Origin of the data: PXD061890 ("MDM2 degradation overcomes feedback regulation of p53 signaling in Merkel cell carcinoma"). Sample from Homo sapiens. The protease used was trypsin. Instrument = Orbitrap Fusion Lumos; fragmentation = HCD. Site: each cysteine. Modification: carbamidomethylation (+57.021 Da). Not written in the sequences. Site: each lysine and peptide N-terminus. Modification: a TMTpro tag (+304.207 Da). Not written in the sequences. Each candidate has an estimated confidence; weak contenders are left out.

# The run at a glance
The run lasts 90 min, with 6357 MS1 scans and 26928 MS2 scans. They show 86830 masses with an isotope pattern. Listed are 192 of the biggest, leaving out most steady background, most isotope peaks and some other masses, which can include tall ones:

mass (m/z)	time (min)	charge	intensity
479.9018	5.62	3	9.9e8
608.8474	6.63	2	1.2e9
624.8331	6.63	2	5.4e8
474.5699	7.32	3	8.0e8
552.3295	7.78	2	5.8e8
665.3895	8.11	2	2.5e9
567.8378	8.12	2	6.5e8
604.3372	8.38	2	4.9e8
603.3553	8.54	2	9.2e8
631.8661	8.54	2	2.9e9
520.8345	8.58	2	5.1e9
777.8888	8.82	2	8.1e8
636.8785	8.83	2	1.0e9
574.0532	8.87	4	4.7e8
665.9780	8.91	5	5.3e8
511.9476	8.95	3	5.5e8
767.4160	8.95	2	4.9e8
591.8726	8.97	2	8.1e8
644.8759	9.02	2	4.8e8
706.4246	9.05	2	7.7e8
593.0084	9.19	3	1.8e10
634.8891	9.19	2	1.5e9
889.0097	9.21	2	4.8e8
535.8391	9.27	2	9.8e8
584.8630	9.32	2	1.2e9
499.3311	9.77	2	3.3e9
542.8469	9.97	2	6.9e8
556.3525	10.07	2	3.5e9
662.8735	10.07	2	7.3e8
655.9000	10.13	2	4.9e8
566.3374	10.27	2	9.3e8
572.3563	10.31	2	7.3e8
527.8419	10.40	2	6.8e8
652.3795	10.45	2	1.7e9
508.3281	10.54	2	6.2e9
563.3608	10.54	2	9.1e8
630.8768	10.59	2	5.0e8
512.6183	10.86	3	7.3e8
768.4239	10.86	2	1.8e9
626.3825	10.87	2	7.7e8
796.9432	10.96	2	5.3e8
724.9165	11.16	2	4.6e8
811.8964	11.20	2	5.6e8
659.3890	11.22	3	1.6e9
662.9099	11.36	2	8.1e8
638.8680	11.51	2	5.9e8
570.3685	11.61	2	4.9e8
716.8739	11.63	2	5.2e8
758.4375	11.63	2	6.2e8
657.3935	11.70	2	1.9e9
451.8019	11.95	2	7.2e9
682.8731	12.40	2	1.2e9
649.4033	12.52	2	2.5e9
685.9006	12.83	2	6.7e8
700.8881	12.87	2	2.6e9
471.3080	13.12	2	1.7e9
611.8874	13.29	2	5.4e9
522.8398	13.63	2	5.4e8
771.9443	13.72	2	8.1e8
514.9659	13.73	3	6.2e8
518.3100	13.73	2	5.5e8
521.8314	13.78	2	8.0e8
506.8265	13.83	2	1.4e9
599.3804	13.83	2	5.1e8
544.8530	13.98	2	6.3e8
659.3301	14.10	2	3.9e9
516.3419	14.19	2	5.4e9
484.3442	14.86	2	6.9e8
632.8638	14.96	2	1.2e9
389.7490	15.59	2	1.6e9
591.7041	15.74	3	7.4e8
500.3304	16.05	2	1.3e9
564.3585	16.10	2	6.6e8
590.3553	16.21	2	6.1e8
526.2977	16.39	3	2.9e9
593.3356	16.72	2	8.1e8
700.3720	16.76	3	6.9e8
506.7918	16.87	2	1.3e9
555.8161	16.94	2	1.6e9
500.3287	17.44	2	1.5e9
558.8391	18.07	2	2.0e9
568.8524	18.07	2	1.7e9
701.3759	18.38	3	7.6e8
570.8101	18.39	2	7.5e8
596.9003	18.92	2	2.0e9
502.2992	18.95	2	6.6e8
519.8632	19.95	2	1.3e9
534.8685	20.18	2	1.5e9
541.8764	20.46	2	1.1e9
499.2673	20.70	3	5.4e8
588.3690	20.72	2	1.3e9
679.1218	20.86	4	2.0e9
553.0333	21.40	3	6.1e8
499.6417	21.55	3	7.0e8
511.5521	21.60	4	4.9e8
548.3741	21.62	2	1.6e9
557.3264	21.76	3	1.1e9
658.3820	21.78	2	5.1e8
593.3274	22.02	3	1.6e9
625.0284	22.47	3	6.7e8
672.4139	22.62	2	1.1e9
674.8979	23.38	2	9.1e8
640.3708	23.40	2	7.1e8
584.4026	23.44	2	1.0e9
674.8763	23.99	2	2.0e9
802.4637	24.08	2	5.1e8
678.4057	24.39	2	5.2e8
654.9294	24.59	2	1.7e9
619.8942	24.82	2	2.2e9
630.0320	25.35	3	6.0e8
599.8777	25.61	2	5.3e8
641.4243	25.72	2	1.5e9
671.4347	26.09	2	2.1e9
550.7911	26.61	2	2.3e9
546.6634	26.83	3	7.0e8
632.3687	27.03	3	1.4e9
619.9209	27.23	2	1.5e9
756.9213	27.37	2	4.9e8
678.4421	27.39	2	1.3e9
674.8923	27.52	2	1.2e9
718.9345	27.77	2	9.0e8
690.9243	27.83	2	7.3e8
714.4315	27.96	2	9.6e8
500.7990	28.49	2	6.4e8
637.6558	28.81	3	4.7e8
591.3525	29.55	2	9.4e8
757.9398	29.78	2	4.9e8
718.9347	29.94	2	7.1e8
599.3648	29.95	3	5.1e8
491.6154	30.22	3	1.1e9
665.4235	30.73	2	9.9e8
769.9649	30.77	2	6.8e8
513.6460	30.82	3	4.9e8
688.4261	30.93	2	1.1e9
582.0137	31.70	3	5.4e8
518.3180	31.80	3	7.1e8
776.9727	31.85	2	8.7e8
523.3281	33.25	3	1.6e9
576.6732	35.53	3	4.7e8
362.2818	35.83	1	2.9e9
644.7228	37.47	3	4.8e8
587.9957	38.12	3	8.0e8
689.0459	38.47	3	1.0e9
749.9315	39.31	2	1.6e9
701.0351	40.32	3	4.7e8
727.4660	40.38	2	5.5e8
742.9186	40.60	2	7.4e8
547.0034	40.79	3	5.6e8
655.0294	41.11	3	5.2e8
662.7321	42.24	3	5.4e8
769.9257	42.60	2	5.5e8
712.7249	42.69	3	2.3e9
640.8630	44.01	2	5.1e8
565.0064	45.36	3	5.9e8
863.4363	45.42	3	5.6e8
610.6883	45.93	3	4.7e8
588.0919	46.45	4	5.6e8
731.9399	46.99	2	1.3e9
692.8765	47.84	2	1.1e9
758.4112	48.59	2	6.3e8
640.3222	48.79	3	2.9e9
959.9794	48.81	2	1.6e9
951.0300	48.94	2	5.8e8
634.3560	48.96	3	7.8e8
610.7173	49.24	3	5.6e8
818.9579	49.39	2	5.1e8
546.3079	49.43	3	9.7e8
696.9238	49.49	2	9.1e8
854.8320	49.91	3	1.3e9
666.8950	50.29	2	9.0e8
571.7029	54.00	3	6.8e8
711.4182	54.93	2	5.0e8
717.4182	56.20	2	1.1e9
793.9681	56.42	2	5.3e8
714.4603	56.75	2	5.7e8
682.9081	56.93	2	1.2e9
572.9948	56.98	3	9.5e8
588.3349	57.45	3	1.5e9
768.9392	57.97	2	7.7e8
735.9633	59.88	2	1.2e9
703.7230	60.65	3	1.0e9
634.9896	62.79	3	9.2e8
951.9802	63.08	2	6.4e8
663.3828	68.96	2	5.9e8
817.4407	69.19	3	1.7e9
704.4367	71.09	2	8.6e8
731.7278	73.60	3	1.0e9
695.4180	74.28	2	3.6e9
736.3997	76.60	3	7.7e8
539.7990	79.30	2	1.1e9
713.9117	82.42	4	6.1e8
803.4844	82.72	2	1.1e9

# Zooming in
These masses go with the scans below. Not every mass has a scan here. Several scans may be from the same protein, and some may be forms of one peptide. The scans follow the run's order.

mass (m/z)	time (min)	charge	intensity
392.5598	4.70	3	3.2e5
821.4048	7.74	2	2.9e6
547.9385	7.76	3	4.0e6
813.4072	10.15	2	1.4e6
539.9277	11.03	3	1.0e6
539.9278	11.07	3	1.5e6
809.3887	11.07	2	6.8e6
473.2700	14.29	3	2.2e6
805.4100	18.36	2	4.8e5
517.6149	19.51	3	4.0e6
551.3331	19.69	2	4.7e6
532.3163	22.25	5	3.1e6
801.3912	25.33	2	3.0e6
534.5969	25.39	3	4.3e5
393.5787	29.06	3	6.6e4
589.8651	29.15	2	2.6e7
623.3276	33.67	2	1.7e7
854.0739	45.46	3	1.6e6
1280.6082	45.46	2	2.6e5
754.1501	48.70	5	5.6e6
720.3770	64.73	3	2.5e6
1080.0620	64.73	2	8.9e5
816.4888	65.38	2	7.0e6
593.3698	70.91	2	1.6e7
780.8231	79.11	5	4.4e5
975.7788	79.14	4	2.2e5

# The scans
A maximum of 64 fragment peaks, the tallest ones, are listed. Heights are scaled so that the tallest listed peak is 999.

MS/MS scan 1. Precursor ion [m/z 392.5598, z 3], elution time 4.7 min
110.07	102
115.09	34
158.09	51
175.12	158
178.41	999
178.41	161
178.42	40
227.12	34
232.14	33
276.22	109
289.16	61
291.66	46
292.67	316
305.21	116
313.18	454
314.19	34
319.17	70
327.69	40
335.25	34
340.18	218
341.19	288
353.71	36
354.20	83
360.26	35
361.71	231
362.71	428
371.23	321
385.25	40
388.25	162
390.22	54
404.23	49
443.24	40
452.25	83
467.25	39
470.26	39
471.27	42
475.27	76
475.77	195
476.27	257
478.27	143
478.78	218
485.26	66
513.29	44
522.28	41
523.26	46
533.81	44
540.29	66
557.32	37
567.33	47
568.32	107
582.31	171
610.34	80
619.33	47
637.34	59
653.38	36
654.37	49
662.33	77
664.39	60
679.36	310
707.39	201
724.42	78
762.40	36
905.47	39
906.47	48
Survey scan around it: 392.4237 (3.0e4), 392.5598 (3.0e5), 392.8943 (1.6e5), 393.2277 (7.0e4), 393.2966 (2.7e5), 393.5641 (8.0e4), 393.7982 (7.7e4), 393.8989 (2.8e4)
Candidates:
1. M(+15.99)RAPPAGR (less likely)
From: Isoform 5 of PDZ and LIM domain protein 2 (PDLIM2, Q96JY6-5), if the peptide is right
Fragment assignments:
110.07	102	none
115.09	34	none
158.09	51	y1-NH3
175.12	158	y1
178.41	999	none
178.41	161	none
178.42	40	none
227.12	34	none
232.14	33	y2
276.22	109	none
289.16	61	none
291.66	46	none
292.67	316	none
305.21	116	intact tag
313.18	454	none
314.19	34	none
319.17	70	none
327.69	40	none
335.25	34	none
340.18	218	none
341.19	288	none
353.71	36	none
354.20	83	y7-NH3++
360.26	35	none
361.71	231	none
362.71	428	y7++
371.23	321	precursor-CH4SO+++
385.25	40	none
388.25	162	none
390.22	54	none
404.23	49	none
443.24	40	none
452.25	83	b1
467.25	39	none
470.26	39	none
471.27	42	none
475.27	76	none
475.77	195	none
476.27	257	none
478.27	143	none
478.78	218	none
485.26	66	none
513.29	44	none
522.28	41	none
523.26	46	none
533.81	44	none
540.29	66	none
557.32	37	none
567.33	47	none
568.32	107	y6
582.31	171	none
610.34	80	none
619.33	47	none
637.34	59	none
653.38	36	none
654.37	49	none
662.33	77	none
664.39	60	none
679.36	310	none
707.39	201	y7-NH3
724.42	78	y7
762.40	36	none
905.47	39	none
906.47	48	none

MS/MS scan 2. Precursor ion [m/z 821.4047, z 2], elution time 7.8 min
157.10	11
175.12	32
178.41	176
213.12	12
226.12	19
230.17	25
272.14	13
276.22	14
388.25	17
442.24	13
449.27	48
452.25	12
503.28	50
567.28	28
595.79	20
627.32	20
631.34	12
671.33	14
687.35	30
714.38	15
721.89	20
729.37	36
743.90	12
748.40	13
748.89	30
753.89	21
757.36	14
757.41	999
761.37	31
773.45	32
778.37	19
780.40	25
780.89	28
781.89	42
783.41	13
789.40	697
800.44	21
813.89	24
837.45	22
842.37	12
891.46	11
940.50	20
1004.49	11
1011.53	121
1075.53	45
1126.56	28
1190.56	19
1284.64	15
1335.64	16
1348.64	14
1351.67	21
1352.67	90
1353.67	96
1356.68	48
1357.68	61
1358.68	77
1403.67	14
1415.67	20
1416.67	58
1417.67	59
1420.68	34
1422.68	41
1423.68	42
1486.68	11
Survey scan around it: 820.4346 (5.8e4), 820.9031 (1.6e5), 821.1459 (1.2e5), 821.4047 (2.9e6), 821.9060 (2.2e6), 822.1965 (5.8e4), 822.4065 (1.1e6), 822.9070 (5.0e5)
Candidates:
1. M(+15.99)DAGM(+15.99)IGNQVNR (highly likely)
From: N-alpha-acetyltransferase 35, NatC auxiliary subunit (NAA35, Q5VZE5)
Fragment assignments:
157.10	11	none
175.12	32	y1
178.41	176	none
213.12	12	none
226.12	19	none
230.17	25	none
272.14	13	y2-NH3
276.22	14	none
388.25	17	none
442.24	13	none
449.27	48	none
452.25	12	b1
503.28	50	b2-CH4SO
567.28	28	b2
595.79	20	none
627.32	20	none
631.34	12	b4-CH4SO
671.33	14	none
687.35	30	y6
714.38	15	none
721.89	20	none
729.37	36	none
743.90	12	none
748.40	13	none
748.89	30	none
753.89	21	none
757.36	14	none
757.41	999	none
761.37	31	none
773.45	32	none
778.37	19	b5-CH4SO
780.40	25	none
780.89	28	none
781.89	42	none
783.41	13	y7-NH3
789.40	697	precursor-CH4SO++
800.44	21	y7
813.89	24	none
837.45	22	none
842.37	12	b5
891.46	11	b6-CH4SO
940.50	20	y9-CH4SO
1004.49	11	y9
1011.53	121	y10-CH4SO
1075.53	45	y10
1126.56	28	y11-CH4SO
1190.56	19	y11
1284.64	15	none
1335.64	16	b10-H2O
1348.64	14	none
1351.67	21	none
1352.67	90	none
1353.67	96	none
1356.68	48	none
1357.68	61	none
1358.68	77	none
1403.67	14	none
1415.67	20	none
1416.67	58	none
1417.67	59	none
1420.68	34	none
1422.68	41	none
1423.68	42	none
1486.68	11	none

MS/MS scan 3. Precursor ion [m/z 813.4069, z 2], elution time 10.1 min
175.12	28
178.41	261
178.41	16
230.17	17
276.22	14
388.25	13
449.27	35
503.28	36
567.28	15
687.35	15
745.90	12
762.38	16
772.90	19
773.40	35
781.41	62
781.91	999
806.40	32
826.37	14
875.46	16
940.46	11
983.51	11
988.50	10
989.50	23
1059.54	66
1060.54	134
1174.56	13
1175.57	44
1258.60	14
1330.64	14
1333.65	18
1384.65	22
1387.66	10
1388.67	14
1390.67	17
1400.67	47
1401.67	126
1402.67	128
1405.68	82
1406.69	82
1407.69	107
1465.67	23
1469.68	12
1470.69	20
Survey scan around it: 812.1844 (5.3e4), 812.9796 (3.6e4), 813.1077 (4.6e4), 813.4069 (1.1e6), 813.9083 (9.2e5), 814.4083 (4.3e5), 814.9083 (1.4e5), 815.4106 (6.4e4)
Relative to scan 2, this peptide measures about 16.00 Da lighter. Shared peaks include that scan's b2, y1 and y6. Moved by the same mass: scan 2's b5 to 826.37, y9 to 988.50, y10 to 1059.54, y11 to 1174.56.
Candidates:
1. M(+15.99)DAGMIGNQVNR (highly likely)
From: N-alpha-acetyltransferase 35, NatC auxiliary subunit (NAA35, Q5VZE5)
Fragment assignments:
175.12	28	y1
178.41	261	none
178.41	16	none
230.17	17	none
276.22	14	none
388.25	13	none
449.27	35	none
503.28	36	b2-CH4SO
567.28	15	b2
687.35	15	y6
745.90	12	none
762.38	16	b5-CH4SO
772.90	19	none
773.40	35	none
781.41	62	precursor-CH4SO++
781.91	999	none
806.40	32	none
826.37	14	b5
875.46	16	b6-CH4SO
940.46	11	none
983.51	11	none
988.50	10	y9
989.50	23	none
1059.54	66	y10
1060.54	134	none
1174.56	13	y11
1175.57	44	none
1258.60	14	none
1330.64	14	none
1333.65	18	none
1384.65	22	none
1387.66	10	none
1388.67	14	none
1390.67	17	none
1400.67	47	none
1401.67	126	none
1402.67	128	none
1405.68	82	none
1406.69	82	none
1407.69	107	none
1465.67	23	none
1469.68	12	none
1470.69	20	none

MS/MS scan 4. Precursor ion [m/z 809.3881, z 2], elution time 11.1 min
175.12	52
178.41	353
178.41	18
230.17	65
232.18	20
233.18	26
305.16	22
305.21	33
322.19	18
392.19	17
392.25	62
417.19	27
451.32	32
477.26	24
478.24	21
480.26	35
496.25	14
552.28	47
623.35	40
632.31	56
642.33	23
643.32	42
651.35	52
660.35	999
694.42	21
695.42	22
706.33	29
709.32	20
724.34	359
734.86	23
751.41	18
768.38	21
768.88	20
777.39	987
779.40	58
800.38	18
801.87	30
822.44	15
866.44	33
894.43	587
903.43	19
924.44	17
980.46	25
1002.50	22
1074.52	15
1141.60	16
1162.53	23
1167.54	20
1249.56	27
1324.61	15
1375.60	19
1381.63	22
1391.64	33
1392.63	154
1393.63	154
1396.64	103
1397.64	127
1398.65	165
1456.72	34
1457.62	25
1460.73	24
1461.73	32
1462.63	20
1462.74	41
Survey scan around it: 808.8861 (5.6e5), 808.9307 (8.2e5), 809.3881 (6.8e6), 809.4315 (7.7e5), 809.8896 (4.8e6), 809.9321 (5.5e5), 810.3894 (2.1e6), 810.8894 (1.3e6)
Candidates:
1. SCVQDPM(+15.99)ASFR (almost certain)
From: Protein TANC2 (TANC2, Q9HCD6)
Fragment assignments:
175.12	52	y1
178.41	353	none
178.41	18	none
230.17	65	none
232.18	20	none
233.18	26	none
305.16	22	y2-NH3
305.21	33	intact tag
322.19	18	y2
392.19	17	y3-NH3
392.25	62	b1
417.19	27	none
451.32	32	none
477.26	24	none
478.24	21	none
480.26	35	y4
496.25	14	none
552.28	47	b2
623.35	40	a3
632.31	56	none
642.33	23	none
643.32	42	none
651.35	52	b3
660.35	999	y6-CH4SO
694.42	21	none
695.42	22	none
706.33	29	y6-H2O
709.32	20	none
724.34	359	y6
734.86	23	none
751.41	18	a4
768.38	21	none
768.88	20	none
777.39	987	precursor-CH4SO++
779.40	58	b4
800.38	18	precursor-H2O++
801.87	30	none
822.44	15	none
866.44	33	a5
894.43	587	b5
903.43	19	y8-CH4SO
924.44	17	none
980.46	25	none
1002.50	22	y9-CH4SO
1074.52	15	b7-CH4SO
1141.60	16	none
1162.53	23	y10-CH4SO
1167.54	20	none
1249.56	27	none
1324.61	15	none
1375.60	19	none
1381.63	22	none
1391.64	33	none
1392.63	154	none
1393.63	154	none
1396.64	103	none
1397.64	127	none
1398.65	165	none
1456.72	34	none
1457.62	25	none
1460.73	24	none
1461.73	32	none
1462.63	20	none
1462.74	41	none

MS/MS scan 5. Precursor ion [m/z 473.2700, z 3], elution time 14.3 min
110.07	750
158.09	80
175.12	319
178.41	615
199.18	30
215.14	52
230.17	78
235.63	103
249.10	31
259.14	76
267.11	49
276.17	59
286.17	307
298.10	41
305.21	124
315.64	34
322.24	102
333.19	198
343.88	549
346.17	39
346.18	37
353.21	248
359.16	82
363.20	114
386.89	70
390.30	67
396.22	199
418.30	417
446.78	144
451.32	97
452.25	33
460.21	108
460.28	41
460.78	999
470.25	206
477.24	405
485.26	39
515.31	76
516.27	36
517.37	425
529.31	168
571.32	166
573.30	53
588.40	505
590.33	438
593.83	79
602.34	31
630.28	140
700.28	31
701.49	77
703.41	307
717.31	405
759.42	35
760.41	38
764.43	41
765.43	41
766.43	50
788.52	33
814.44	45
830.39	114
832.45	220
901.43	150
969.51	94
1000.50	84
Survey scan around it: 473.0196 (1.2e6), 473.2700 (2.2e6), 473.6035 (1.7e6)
Candidates:
1. LVALSCHGTR (almost certain)
From: Protein TANC2 (TANC2, Q9HCD6)
Fragment assignments:
110.07	750	immonium H
158.09	80	y1-NH3
175.12	319	y1
178.41	615	none
199.18	30	none
215.14	52	none
230.17	78	none
235.63	103	y4++
249.10	31	none
259.14	76	y2-NH3
267.11	49	none
276.17	59	y2
286.17	307	none
298.10	41	int(CH)
305.21	124	intact tag
315.64	34	y5++
322.24	102	none
333.19	198	y3
343.88	549	none
346.17	39	none
346.18	37	none
353.21	248	none
359.16	82	y6++
363.20	114	none
386.89	70	none
390.30	67	a1
396.22	199	none
418.30	417	b1
446.78	144	none
451.32	97	none
452.25	33	none
460.21	108	none
460.28	41	none
460.78	999	none
470.25	206	y4
477.24	405	none
485.26	39	none
515.31	76	none
516.27	36	none
517.37	425	b2
529.31	168	none
571.32	166	none
573.30	53	none
588.40	505	b3
590.33	438	none
593.83	79	none
602.34	31	none
630.28	140	y5
700.28	31	y6-NH3
701.49	77	b4
703.41	307	none
717.31	405	y6
759.42	35	none
760.41	38	none
764.43	41	none
765.43	41	none
766.43	50	none
788.52	33	b5
814.44	45	none
830.39	114	y7
832.45	220	none
901.43	150	y8
969.51	94	none
1000.50	84	y9

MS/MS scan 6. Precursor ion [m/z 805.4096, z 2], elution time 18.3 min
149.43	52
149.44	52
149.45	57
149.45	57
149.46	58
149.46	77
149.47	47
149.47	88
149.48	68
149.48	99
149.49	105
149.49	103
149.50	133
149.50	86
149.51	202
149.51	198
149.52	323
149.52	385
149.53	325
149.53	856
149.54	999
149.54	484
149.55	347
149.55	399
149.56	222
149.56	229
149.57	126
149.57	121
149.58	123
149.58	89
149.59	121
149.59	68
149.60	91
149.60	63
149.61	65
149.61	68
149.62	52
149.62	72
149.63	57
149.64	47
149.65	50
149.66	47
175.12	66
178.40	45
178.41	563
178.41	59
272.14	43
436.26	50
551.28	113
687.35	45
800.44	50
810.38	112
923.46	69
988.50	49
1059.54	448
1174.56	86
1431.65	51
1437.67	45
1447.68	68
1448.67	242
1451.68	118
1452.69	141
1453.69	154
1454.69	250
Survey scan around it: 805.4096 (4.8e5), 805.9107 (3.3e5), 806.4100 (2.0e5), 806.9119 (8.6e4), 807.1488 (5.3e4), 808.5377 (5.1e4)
Relative to scan 3, this peptide measures about 15.99 Da lighter. The peaks in common include that scan's y1, y6, y9, y10 and y11. Moved by the same mass: that scan's b2 to 551.28, b5 to 810.38.
Candidates:
1. MDAGMIGNQVNR (highly likely)
From: N-alpha-acetyltransferase 35, NatC auxiliary subunit (NAA35, Q5VZE5)
Fragment assignments:
149.43	52	none
149.44	52	none
149.45	57	none
149.45	57	none
149.46	58	none
149.46	77	none
149.47	47	none
149.47	88	none
149.48	68	none
149.48	99	none
149.49	105	none
149.49	103	none
149.50	133	none
149.50	86	none
149.51	202	none
149.51	198	none
149.52	323	none
149.52	385	none
149.53	325	none
149.53	856	none
149.54	999	none
149.54	484	none
149.55	347	none
149.55	399	none
149.56	222	none
149.56	229	none
149.57	126	none
149.57	121	none
149.58	123	none
149.58	89	none
149.59	121	none
149.59	68	none
149.60	91	none
149.60	63	none
149.61	65	none
149.61	68	none
149.62	52	none
149.62	72	none
149.63	57	none
149.64	47	none
149.65	50	none
149.66	47	none
175.12	66	y1
178.40	45	none
178.41	563	none
178.41	59	none
272.14	43	y2-NH3
436.26	50	b1
551.28	113	b2
687.35	45	y6
800.44	50	y7
810.38	112	b5
923.46	69	b6
988.50	49	y9
1059.54	448	y10
1174.56	86	y11
1431.65	51	none
1437.67	45	none
1447.68	68	none
1448.67	242	none
1451.68	118	none
1452.69	141	none
1453.69	154	none
1454.69	250	none

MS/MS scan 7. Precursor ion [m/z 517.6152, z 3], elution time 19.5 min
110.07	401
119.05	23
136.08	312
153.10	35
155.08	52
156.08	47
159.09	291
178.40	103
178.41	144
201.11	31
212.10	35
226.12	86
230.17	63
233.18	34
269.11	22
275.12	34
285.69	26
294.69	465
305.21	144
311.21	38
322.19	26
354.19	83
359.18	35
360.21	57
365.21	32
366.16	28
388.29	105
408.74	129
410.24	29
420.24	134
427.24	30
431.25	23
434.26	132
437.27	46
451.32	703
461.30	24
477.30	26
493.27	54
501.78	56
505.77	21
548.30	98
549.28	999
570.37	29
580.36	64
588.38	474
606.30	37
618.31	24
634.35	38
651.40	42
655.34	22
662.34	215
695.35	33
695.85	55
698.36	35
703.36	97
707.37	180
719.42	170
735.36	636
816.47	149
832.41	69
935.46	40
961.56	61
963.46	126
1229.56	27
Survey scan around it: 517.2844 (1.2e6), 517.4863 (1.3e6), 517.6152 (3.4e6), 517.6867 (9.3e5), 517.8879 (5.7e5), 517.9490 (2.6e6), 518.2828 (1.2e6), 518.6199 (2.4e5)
Candidates:
1. EDWPMHK (almost certain)
From: N-lysine methyltransferase SMYD2 (SMYD2, Q9NRG4)
Fragment assignments:
110.07	401	immonium H
119.05	23	none
136.08	312	none
153.10	35	none
155.08	52	none
156.08	47	none
159.09	291	immonium W
178.40	103	none
178.41	144	none
201.11	31	none
212.10	35	none
226.12	86	none
230.17	63	none
233.18	34	none
269.11	22	int(MH)
275.12	34	none
285.69	26	none
294.69	465	y2++
305.21	144	intact tag
311.21	38	none
322.19	26	none
354.19	83	none
359.18	35	none
360.21	57	y3++
365.21	32	none
366.16	28	int(PMH)
388.29	105	none
408.74	129	y4++
410.24	29	none
420.24	134	none
427.24	30	none
431.25	23	none
434.26	132	b1
437.27	46	none
451.32	703	y1
461.30	24	none
477.30	26	none
493.27	54	y5-NH3++
501.78	56	y5++
505.77	21	none
548.30	98	none
549.28	999	b2
570.37	29	y2-H2O
580.36	64	none
588.38	474	y2
606.30	37	none
618.31	24	none
634.35	38	none
651.40	42	none
655.34	22	none
662.34	215	none
695.35	33	none
695.85	55	none
698.36	35	none
703.36	97	none
707.37	180	a3
719.42	170	y3
735.36	636	b3
816.47	149	y4
832.41	69	b4
935.46	40	a5
961.56	61	none
963.46	126	b5
1229.56	27	none

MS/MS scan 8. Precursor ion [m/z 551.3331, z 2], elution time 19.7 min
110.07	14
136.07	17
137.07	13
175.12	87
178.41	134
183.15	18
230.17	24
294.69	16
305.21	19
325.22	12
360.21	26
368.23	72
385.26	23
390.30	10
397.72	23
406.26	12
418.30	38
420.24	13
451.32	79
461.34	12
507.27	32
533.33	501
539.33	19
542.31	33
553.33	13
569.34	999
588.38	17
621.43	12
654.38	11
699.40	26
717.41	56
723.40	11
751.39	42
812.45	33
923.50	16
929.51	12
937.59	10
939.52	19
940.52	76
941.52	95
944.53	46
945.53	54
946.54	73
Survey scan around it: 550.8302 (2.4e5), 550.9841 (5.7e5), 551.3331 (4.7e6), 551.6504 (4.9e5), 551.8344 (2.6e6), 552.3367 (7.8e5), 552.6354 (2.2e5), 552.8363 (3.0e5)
Candidates: unassigned

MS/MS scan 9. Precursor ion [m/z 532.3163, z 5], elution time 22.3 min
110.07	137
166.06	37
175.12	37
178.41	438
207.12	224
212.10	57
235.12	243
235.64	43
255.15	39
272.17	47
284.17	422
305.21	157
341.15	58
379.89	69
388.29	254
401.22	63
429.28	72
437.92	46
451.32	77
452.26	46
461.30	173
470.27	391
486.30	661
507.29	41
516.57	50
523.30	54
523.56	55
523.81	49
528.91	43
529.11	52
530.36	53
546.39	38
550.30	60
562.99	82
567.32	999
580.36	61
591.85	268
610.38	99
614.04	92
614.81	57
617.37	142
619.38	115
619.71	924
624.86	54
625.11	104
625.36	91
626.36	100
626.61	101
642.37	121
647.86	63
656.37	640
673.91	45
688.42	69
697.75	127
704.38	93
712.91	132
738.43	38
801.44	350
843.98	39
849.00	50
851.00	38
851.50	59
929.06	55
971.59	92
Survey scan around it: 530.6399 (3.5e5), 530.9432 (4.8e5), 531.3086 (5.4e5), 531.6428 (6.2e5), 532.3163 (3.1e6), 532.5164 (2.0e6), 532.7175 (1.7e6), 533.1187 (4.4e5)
Candidates:
1. RPISVNPNEIKPHPPTPR (almost certain)
From: Protein TANC2 (TANC2, Q9HCD6)
Fragment assignments:
110.07	137	immonium H
166.06	37	none
175.12	37	y1
178.41	438	none
207.12	224	int(PH-CO)
212.10	57	int(NP)
235.12	243	int(PH)
235.64	43	y4++
255.15	39	y2-NH3
272.17	47	y2
284.17	422	y5++
305.21	157	intact tag
341.15	58	int(PNE)
379.89	69	none
388.29	254	none
401.22	63	y7++
429.28	72	b5++
437.92	46	none
451.32	77	none
452.26	46	y4-H2O
461.30	173	none
470.27	391	y4
486.30	661	b6++
507.29	41	none
516.57	50	none
523.30	54	none
523.56	55	none
523.81	49	none
528.91	43	precursor-NH3^5
529.11	52	precursor-NH3^5 iso1
530.36	53	int(KP)
546.39	38	int(IK)
550.30	60	y5-NH3
562.99	82	y12+++
567.32	999	y5
580.36	61	none
591.85	268	b8++
610.38	99	none
614.04	92	none
614.81	57	none
617.37	142	y8++
619.38	115	none
619.71	924	b11+++
624.86	54	none
625.11	104	none
625.36	91	none
626.36	100	none
626.61	101	none
642.37	121	none
647.86	63	b9-NH3++
656.37	640	b9++
673.91	45	y9++
688.42	69	none
697.75	127	b13+++
704.38	93	y6
712.91	132	b10++
738.43	38	y10++
801.44	350	y7
843.98	39	y12++
849.00	50	none
851.00	38	none
851.50	59	none
929.06	55	b11++
971.59	92	b6

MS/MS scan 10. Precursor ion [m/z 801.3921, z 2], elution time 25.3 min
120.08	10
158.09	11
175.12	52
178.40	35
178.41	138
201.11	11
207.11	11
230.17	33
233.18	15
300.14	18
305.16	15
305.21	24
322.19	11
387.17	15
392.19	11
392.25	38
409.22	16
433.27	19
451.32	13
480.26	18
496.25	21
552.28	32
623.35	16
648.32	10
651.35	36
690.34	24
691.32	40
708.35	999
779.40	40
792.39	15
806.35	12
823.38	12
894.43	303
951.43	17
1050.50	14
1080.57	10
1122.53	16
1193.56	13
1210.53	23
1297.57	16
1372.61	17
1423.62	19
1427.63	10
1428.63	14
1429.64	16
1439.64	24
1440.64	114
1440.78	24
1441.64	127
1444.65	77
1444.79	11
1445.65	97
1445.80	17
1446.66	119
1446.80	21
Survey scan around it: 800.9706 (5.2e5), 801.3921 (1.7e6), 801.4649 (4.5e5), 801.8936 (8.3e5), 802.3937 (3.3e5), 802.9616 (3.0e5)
Relative to scan 4, the neutral mass is about 15.99 Da lighter. Shared peaks include scan 4's b1, b2, b3, b4, b5, y1, y2 and y4. Moved by the same mass: that scan's y6 to 708.35.
Candidates:
1. SCVQDPMASFR (almost certain)
From: Protein TANC2 (TANC2, Q9HCD6)
Fragment assignments:
120.08	10	immonium F
158.09	11	y1-NH3
175.12	52	y1
178.40	35	none
178.41	138	none
201.11	11	none
207.11	11	none
230.17	33	none
233.18	15	none
300.14	18	int(PMA)
305.16	15	y2-NH3
305.21	24	intact tag
322.19	11	y2
387.17	15	int(PMAS)
392.19	11	y3-NH3
392.25	38	b1
409.22	16	y3
433.27	19	none
451.32	13	none
480.26	18	y4
496.25	21	none
552.28	32	b2
623.35	16	a3
648.32	10	none
651.35	36	b3
690.34	24	y6-H2O
691.32	40	y6-NH3
708.35	999	y6
779.40	40	b4
792.39	15	precursor-H2O++
806.35	12	y7-NH3
823.38	12	y7
894.43	303	b5
951.43	17	y8
1050.50	14	y9
1080.57	10	none
1122.53	16	b7
1193.56	13	b8
1210.53	23	y10
1297.57	16	none
1372.61	17	none
1423.62	19	none
1427.63	10	none
1428.63	14	none
1429.64	16	none
1439.64	24	none
1440.64	114	none
1440.78	24	none
1441.64	127	none
1444.65	77	none
1444.79	11	none
1445.65	97	none
1445.80	17	none
1446.66	119	none
1446.80	21	none

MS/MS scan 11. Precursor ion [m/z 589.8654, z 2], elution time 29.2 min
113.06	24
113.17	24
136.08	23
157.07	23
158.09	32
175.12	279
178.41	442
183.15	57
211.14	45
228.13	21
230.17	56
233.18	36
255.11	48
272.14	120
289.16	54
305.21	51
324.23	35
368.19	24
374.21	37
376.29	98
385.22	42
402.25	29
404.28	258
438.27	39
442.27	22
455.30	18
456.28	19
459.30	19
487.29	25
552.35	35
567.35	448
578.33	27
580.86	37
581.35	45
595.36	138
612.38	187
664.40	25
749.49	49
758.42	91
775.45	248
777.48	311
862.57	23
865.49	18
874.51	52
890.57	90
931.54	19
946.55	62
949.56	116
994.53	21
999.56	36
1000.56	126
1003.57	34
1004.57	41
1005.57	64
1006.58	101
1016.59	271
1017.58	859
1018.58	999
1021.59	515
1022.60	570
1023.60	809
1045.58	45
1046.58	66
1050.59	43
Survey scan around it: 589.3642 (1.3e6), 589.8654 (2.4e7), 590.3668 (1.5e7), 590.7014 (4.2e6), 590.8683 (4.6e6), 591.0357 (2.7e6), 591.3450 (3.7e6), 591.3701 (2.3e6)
Candidates:
1. VYPLINR (almost certain)
From: Mitogen-activated protein kinase kinase kinase kinase 4 (MAP4K4, O95819)
Fragment assignments:
113.06	24	none
113.17	24	none
136.08	23	immonium Y
157.07	23	none
158.09	32	y1-NH3
175.12	279	y1
178.41	442	none
183.15	57	none
211.14	45	none
228.13	21	none
230.17	56	none
233.18	36	none
255.11	48	none
272.14	120	y2-NH3
289.16	54	y2
305.21	51	intact tag
324.23	35	int(PLI)
368.19	24	none
374.21	37	int(YPL)
376.29	98	a1
385.22	42	y3-NH3
402.25	29	y3
404.28	258	b1
438.27	39	int(PLIN)
442.27	22	none
455.30	18	none
456.28	19	none
459.30	19	none
487.29	25	int(YPLI)
552.35	35	none
567.35	448	b2
578.33	27	none
580.86	37	precursor-H2O++
581.35	45	precursor-NH3++
595.36	138	y5-NH3
612.38	187	y5
664.40	25	b3
749.49	49	a4
758.42	91	y6-NH3
775.45	248	y6
777.48	311	b4
862.57	23	a5
865.49	18	none
874.51	52	none
890.57	90	b5
931.54	19	none
946.55	62	none
949.56	116	none
994.53	21	none
999.56	36	none
1000.56	126	none
1003.57	34	none
1004.57	41	none
1005.57	64	none
1006.58	101	none
1016.59	271	none
1017.58	859	none
1018.58	999	none
1021.59	515	none
1022.60	570	none
1023.60	809	none
1045.58	45	none
1046.58	66	none
1050.59	43	none

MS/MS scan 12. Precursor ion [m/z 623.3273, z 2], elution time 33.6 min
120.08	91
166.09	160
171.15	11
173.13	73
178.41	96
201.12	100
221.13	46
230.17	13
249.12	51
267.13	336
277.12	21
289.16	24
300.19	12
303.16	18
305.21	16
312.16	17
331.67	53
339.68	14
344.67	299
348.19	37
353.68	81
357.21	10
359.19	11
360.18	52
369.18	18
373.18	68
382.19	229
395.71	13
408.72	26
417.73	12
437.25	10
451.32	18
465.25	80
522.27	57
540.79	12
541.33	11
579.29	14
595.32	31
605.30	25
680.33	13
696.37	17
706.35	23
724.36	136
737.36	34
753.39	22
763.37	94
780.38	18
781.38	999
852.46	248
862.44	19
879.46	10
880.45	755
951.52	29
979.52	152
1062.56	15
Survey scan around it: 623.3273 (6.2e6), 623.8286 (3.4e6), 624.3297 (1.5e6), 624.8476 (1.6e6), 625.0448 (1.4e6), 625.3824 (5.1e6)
Candidates:
1. CGTTGVVTF (almost certain)
From: Protein phosphatase 1E (PPM1E, Q8WY54)
Fragment assignments:
120.08	91	immonium F
166.09	160	y1
171.15	11	none
173.13	73	int(VT-CO)
178.41	96	none
201.12	100	int(VT)
221.13	46	none
230.17	13	none
249.12	51	y2-H2O
267.13	336	y2
277.12	21	none
289.16	24	none
300.19	12	int(VVT)
303.16	18	none
305.21	16	intact tag
312.16	17	none
331.67	53	none
339.68	14	none
344.67	299	none
348.19	37	y3-H2O
353.68	81	none
357.21	10	int(TGVV)
359.19	11	none
360.18	52	none
369.18	18	none
373.18	68	none
382.19	229	none
395.71	13	none
408.72	26	none
417.73	12	none
437.25	10	a1
451.32	18	none
465.25	80	b1
522.27	57	b2
540.79	12	none
541.33	11	none
579.29	14	none
595.32	31	a3
605.30	25	b3-H2O
680.33	13	none
696.37	17	a4
706.35	23	b4-H2O
724.36	136	b4
737.36	34	none
753.39	22	a5
763.37	94	b5-H2O
780.38	18	none
781.38	999	b5
852.46	248	a6
862.44	19	b6-H2O
879.46	10	none
880.45	755	b6
951.52	29	a7
979.52	152	b7
1062.56	15	b8-H2O

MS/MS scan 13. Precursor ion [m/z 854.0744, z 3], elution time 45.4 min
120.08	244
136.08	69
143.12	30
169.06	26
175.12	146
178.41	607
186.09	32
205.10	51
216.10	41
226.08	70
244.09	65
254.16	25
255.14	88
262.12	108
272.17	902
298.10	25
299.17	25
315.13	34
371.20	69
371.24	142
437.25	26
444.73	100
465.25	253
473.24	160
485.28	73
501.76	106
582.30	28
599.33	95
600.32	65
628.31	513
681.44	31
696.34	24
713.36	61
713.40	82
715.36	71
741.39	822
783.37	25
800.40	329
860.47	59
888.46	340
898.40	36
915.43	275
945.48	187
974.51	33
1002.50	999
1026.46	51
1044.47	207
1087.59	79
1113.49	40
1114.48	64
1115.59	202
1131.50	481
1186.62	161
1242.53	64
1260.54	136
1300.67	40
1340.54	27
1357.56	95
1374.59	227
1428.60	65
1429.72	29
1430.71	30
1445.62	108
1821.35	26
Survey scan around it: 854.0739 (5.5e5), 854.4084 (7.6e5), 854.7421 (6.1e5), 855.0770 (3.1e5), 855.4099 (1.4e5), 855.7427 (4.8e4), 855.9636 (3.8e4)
Candidates:
1. CYLFGGLANESEDSNNNVPR (almost certain)
From: Host cell factor 2 (HCFC2, Q9Y5Z7)
Fragment assignments:
120.08	244	immonium F
136.08	69	immonium Y
143.12	30	none
169.06	26	none
175.12	146	y1
178.41	607	none
186.09	32	int(AN)
205.10	51	int(FG)
216.10	41	int(NE-CO)
226.08	70	int(NE-H2O)
244.09	65	int(NE)
254.16	25	y2-H2O
255.14	88	y2-NH3
262.12	108	int(FGG)
272.17	902	y2
298.10	25	none
299.17	25	int(LAN)
315.13	34	int(ANE)
371.20	69	none
371.24	142	y3
437.25	26	a1
444.73	100	none
465.25	253	b1
473.24	160	none
485.28	73	y4
501.76	106	none
582.30	28	y5-NH3
599.33	95	y5
600.32	65	a2
628.31	513	b2
681.44	31	none
696.34	24	y6-NH3
713.36	61	y6
713.40	82	a3
715.36	71	none
741.39	822	b3
783.37	25	y7-NH3
800.40	329	y7
860.47	59	a4
888.46	340	b4
898.40	36	y8-NH3
915.43	275	y8
945.48	187	b5
974.51	33	a6
1002.50	999	b6
1026.46	51	y9-H2O
1044.47	207	y9
1087.59	79	a7
1113.49	40	y10-H2O
1114.48	64	y10-NH3
1115.59	202	b7
1131.50	481	y10
1186.62	161	b8
1242.53	64	y11-H2O
1260.54	136	y11
1300.67	40	b9
1340.54	27	none
1357.56	95	y12-NH3
1374.59	227	y12
1428.60	65	y13-NH3
1429.72	29	b10
1430.71	30	b10 iso1
1445.62	108	y13
1821.35	26	none

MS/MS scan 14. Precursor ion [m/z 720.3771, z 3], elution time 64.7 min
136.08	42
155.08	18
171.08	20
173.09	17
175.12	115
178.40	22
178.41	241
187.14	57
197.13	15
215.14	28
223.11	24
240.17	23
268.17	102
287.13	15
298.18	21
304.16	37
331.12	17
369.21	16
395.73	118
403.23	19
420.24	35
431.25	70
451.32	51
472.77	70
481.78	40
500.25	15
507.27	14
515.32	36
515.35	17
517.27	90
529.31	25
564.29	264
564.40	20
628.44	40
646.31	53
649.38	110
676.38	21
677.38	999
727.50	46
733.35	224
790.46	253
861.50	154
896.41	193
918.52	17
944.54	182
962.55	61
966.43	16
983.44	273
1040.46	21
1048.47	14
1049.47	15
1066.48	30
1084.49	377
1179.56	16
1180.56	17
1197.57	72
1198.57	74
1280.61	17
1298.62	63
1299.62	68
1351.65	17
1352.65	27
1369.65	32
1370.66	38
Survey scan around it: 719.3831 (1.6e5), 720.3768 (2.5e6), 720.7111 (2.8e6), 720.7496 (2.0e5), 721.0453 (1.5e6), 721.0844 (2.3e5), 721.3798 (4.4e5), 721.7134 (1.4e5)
Candidates:
1. DSGIIATLTSYSENVER (almost certain)
From: Protein TANC2 (TANC2, Q9HCD6)
Fragment assignments:
136.08	42	immonium Y
155.08	18	int(AT-H2O)
171.08	20	none
173.09	17	int(AT)
175.12	115	y1
178.40	22	none
178.41	241	none
187.14	57	int(TL-CO)
197.13	15	int(TL-H2O)
215.14	28	int(TL)
223.11	24	none
240.17	23	none
268.17	102	none
287.13	15	y2-NH3
298.18	21	none
304.16	37	y2
331.12	17	int(SEN)
369.21	16	none
395.73	118	none
403.23	19	y3
420.24	35	b1
431.25	70	none
451.32	51	none
472.77	70	none
481.78	40	none
500.25	15	y4-NH3
507.27	14	b2
515.32	36	none
515.35	17	none
517.27	90	y4
529.31	25	none
564.29	264	b3
564.40	20	none
628.44	40	none
646.31	53	y5
649.38	110	a4
676.38	21	none
677.38	999	b4
727.50	46	none
733.35	224	y6
790.46	253	b5
861.50	154	b6
896.41	193	y7
918.52	17	none
944.54	182	b7-H2O
962.55	61	b7
966.43	16	none
983.44	273	y8
1040.46	21	none
1048.47	14	none
1049.47	15	none
1066.48	30	y9-H2O
1084.49	377	y9
1179.56	16	y10-H2O
1180.56	17	y10-H2O iso1
1197.57	72	y10
1198.57	74	y10 iso1
1280.61	17	y11-H2O
1298.62	63	y11
1299.62	68	y11 iso1
1351.65	17	y12-H2O
1352.65	27	y12-H2O iso1
1369.65	32	y12
1370.66	38	y12 iso1

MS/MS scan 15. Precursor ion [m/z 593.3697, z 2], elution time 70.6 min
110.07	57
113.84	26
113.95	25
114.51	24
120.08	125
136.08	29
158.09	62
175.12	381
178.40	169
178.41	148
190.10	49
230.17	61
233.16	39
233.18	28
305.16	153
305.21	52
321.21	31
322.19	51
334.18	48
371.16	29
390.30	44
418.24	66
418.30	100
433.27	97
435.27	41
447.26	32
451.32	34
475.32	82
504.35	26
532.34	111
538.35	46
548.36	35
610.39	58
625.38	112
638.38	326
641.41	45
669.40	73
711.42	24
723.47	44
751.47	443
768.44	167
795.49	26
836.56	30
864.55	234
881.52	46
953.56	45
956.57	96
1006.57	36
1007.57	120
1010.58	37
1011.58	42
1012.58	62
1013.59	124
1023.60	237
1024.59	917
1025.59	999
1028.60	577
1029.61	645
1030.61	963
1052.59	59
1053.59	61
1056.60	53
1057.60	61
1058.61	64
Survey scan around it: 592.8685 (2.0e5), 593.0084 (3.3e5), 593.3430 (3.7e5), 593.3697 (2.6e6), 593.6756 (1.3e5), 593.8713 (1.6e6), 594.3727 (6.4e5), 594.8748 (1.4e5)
Candidates:
1. LGYLLFR (almost certain)
From: Beta-adrenergic receptor kinase 1 (GRK2, P25098)
Fragment assignments:
110.07	57	none
113.84	26	none
113.95	25	none
114.51	24	none
120.08	125	immonium F
136.08	29	immonium Y
158.09	62	y1-NH3
175.12	381	y1
178.40	169	none
178.41	148	none
190.10	49	none
230.17	61	none
233.16	39	none
233.18	28	none
305.16	153	y2-NH3
305.21	52	intact tag
321.21	31	none
322.19	51	y2
334.18	48	int(GYL)
371.16	29	none
390.30	44	a1
418.24	66	y3-NH3
418.30	100	b1
433.27	97	none
435.27	41	y3
447.26	32	int(GYLL)
451.32	34	none
475.32	82	b2
504.35	26	none
532.34	111	none
538.35	46	none
548.36	35	y4
610.39	58	a3
625.38	112	none
638.38	326	b3
641.41	45	none
669.40	73	none
711.42	24	y5
723.47	44	a4
751.47	443	b4
768.44	167	y6
795.49	26	none
836.56	30	a5
864.55	234	b5
881.52	46	none
953.56	45	none
956.57	96	none
1006.57	36	none
1007.57	120	none
1010.58	37	none
1011.58	42	none
1012.58	62	none
1013.59	124	none
1023.60	237	none
1024.59	917	none
1025.59	999	none
1028.60	577	none
1029.61	645	none
1030.61	963	none
1052.59	59	none
1053.59	61	none
1056.60	53	none
1057.60	61	none
1058.61	64	none

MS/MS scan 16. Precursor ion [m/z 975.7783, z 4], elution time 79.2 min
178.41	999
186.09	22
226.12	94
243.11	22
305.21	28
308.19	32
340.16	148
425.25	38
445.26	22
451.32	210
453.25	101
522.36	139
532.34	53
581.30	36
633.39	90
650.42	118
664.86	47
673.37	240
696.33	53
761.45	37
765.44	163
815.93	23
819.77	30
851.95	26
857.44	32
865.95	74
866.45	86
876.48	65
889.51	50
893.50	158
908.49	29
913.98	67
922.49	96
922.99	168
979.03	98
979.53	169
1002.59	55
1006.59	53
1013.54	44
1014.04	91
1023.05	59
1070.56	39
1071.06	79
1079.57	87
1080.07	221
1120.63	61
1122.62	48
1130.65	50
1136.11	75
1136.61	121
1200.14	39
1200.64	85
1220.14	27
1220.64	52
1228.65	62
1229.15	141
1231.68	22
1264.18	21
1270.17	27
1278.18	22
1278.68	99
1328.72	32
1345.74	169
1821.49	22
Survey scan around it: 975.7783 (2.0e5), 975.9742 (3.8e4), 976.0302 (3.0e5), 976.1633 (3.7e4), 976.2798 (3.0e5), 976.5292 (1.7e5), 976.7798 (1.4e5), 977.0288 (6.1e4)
Candidates:
1. NLTQQLQTTCHTLLSNIQGVPQNIQDQAK (almost certain)
From: Perilipin-2 (PLIN2, Q99541)
Fragment assignments:
178.41	999	none
186.09	22	int(QG)
226.12	94	int(PQ)
243.11	22	int(QN)
305.21	28	intact tag
308.19	32	none
340.16	148	int(PQN)
425.25	38	none
445.26	22	none
451.32	210	y1
453.25	101	int(PQNI)
522.36	139	y2
532.34	53	b2
581.30	36	int(PQNIQ)
633.39	90	b3
650.42	118	y3
664.86	47	y9-NH3++
673.37	240	y9++
696.33	53	int(PQNIQD)
761.45	37	b4
765.44	163	y4
815.93	23	none
819.77	30	none
851.95	26	none
857.44	32	b12-NH3++
865.95	74	b12++
866.45	86	b12++ iso1
876.48	65	y5-NH3
889.51	50	b5
893.50	158	y5
908.49	29	none
913.98	67	b13-NH3++
922.49	96	b13++
922.99	168	b13++ iso1
979.03	98	b14++
979.53	169	b14++ iso1
1002.59	55	b6
1006.59	53	y6
1013.54	44	b15-H2O++
1014.04	91	b15-NH3++
1023.05	59	none
1070.56	39	b16-H2O++
1071.06	79	b16-NH3++
1079.57	87	b16++
1080.07	221	b16++ iso1
1120.63	61	y7
1122.62	48	none
1130.65	50	b7
1136.11	75	b17++
1136.61	121	b17++ iso1
1200.14	39	b18++
1200.64	85	b18++ iso1
1220.14	27	b19-NH3++
1220.64	52	b19-NH3++ iso1
1228.65	62	b19++
1229.15	141	b19++ iso1
1231.68	22	none
1264.18	21	none
1270.17	27	none
1278.18	22	b20++
1278.68	99	none
1328.72	32	y9-NH3
1345.74	169	y9
1821.49	22	none

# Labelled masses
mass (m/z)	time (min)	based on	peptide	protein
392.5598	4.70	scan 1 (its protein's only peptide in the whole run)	M(+15.99)RAPPAGR (only a guess)	PDLIM2, if the peptide is right (rests on one peptide)
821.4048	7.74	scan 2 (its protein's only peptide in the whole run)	M(+15.99)DAGM(+15.99)IGNQVNR	NAA35 (rests on one peptide)
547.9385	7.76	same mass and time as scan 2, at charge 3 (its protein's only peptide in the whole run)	M(+15.99)DAGM(+15.99)IGNQVNR	NAA35 (rests on one peptide)
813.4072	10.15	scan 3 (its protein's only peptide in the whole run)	M(+15.99)DAGMIGNQVNR	NAA35 (rests on one peptide)
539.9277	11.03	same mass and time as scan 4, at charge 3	SCVQDPM(+15.99)ASFR	TANC2
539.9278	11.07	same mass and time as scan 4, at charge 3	SCVQDPM(+15.99)ASFR	TANC2
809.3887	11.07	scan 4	SCVQDPM(+15.99)ASFR	TANC2
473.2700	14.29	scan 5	LVALSCHGTR	TANC2
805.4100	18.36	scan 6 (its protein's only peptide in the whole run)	MDAGMIGNQVNR	NAA35 (rests on one peptide)
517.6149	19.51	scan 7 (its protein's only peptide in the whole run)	EDWPMHK	SMYD2 (rests on one peptide)
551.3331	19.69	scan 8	unassigned	-
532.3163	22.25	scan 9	RPISVNPNEIKPHPPTPR	TANC2
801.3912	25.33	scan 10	SCVQDPMASFR	TANC2
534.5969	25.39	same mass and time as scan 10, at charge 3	SCVQDPMASFR	TANC2
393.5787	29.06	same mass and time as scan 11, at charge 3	VYPLINR	MAP4K4
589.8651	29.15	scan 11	VYPLINR	MAP4K4
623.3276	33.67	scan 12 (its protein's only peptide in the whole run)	CGTTGVVTF	PPM1E (rests on one peptide)
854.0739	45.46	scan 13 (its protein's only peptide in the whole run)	CYLFGGLANESEDSNNNVPR	HCFC2 (rests on one peptide)
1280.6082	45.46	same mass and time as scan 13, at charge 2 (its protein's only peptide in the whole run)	CYLFGGLANESEDSNNNVPR	HCFC2 (rests on one peptide)
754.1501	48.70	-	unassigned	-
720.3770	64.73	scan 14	DSGIIATLTSYSENVER	TANC2
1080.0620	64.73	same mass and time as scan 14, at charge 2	DSGIIATLTSYSENVER	TANC2
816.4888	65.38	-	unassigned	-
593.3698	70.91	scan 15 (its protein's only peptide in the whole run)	LGYLLFR	GRK2 (rests on one peptide)
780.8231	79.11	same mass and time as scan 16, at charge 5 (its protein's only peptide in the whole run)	NLTQQLQTTCHTLLSNIQGVPQNIQDQAK	PLIN2 (rests on one peptide)
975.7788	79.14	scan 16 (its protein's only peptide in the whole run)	NLTQQLQTTCHTLLSNIQGVPQNIQDQAK	PLIN2 (rests on one peptide)

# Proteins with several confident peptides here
- Scans 4, 5, 9, 10 and 14: 4 peptides of Protein TANC2 (TANC2, Q9HCD6). These scans cover residues 178-194, 383-392, 506-516 and 1753-1770 of its 1990 residues.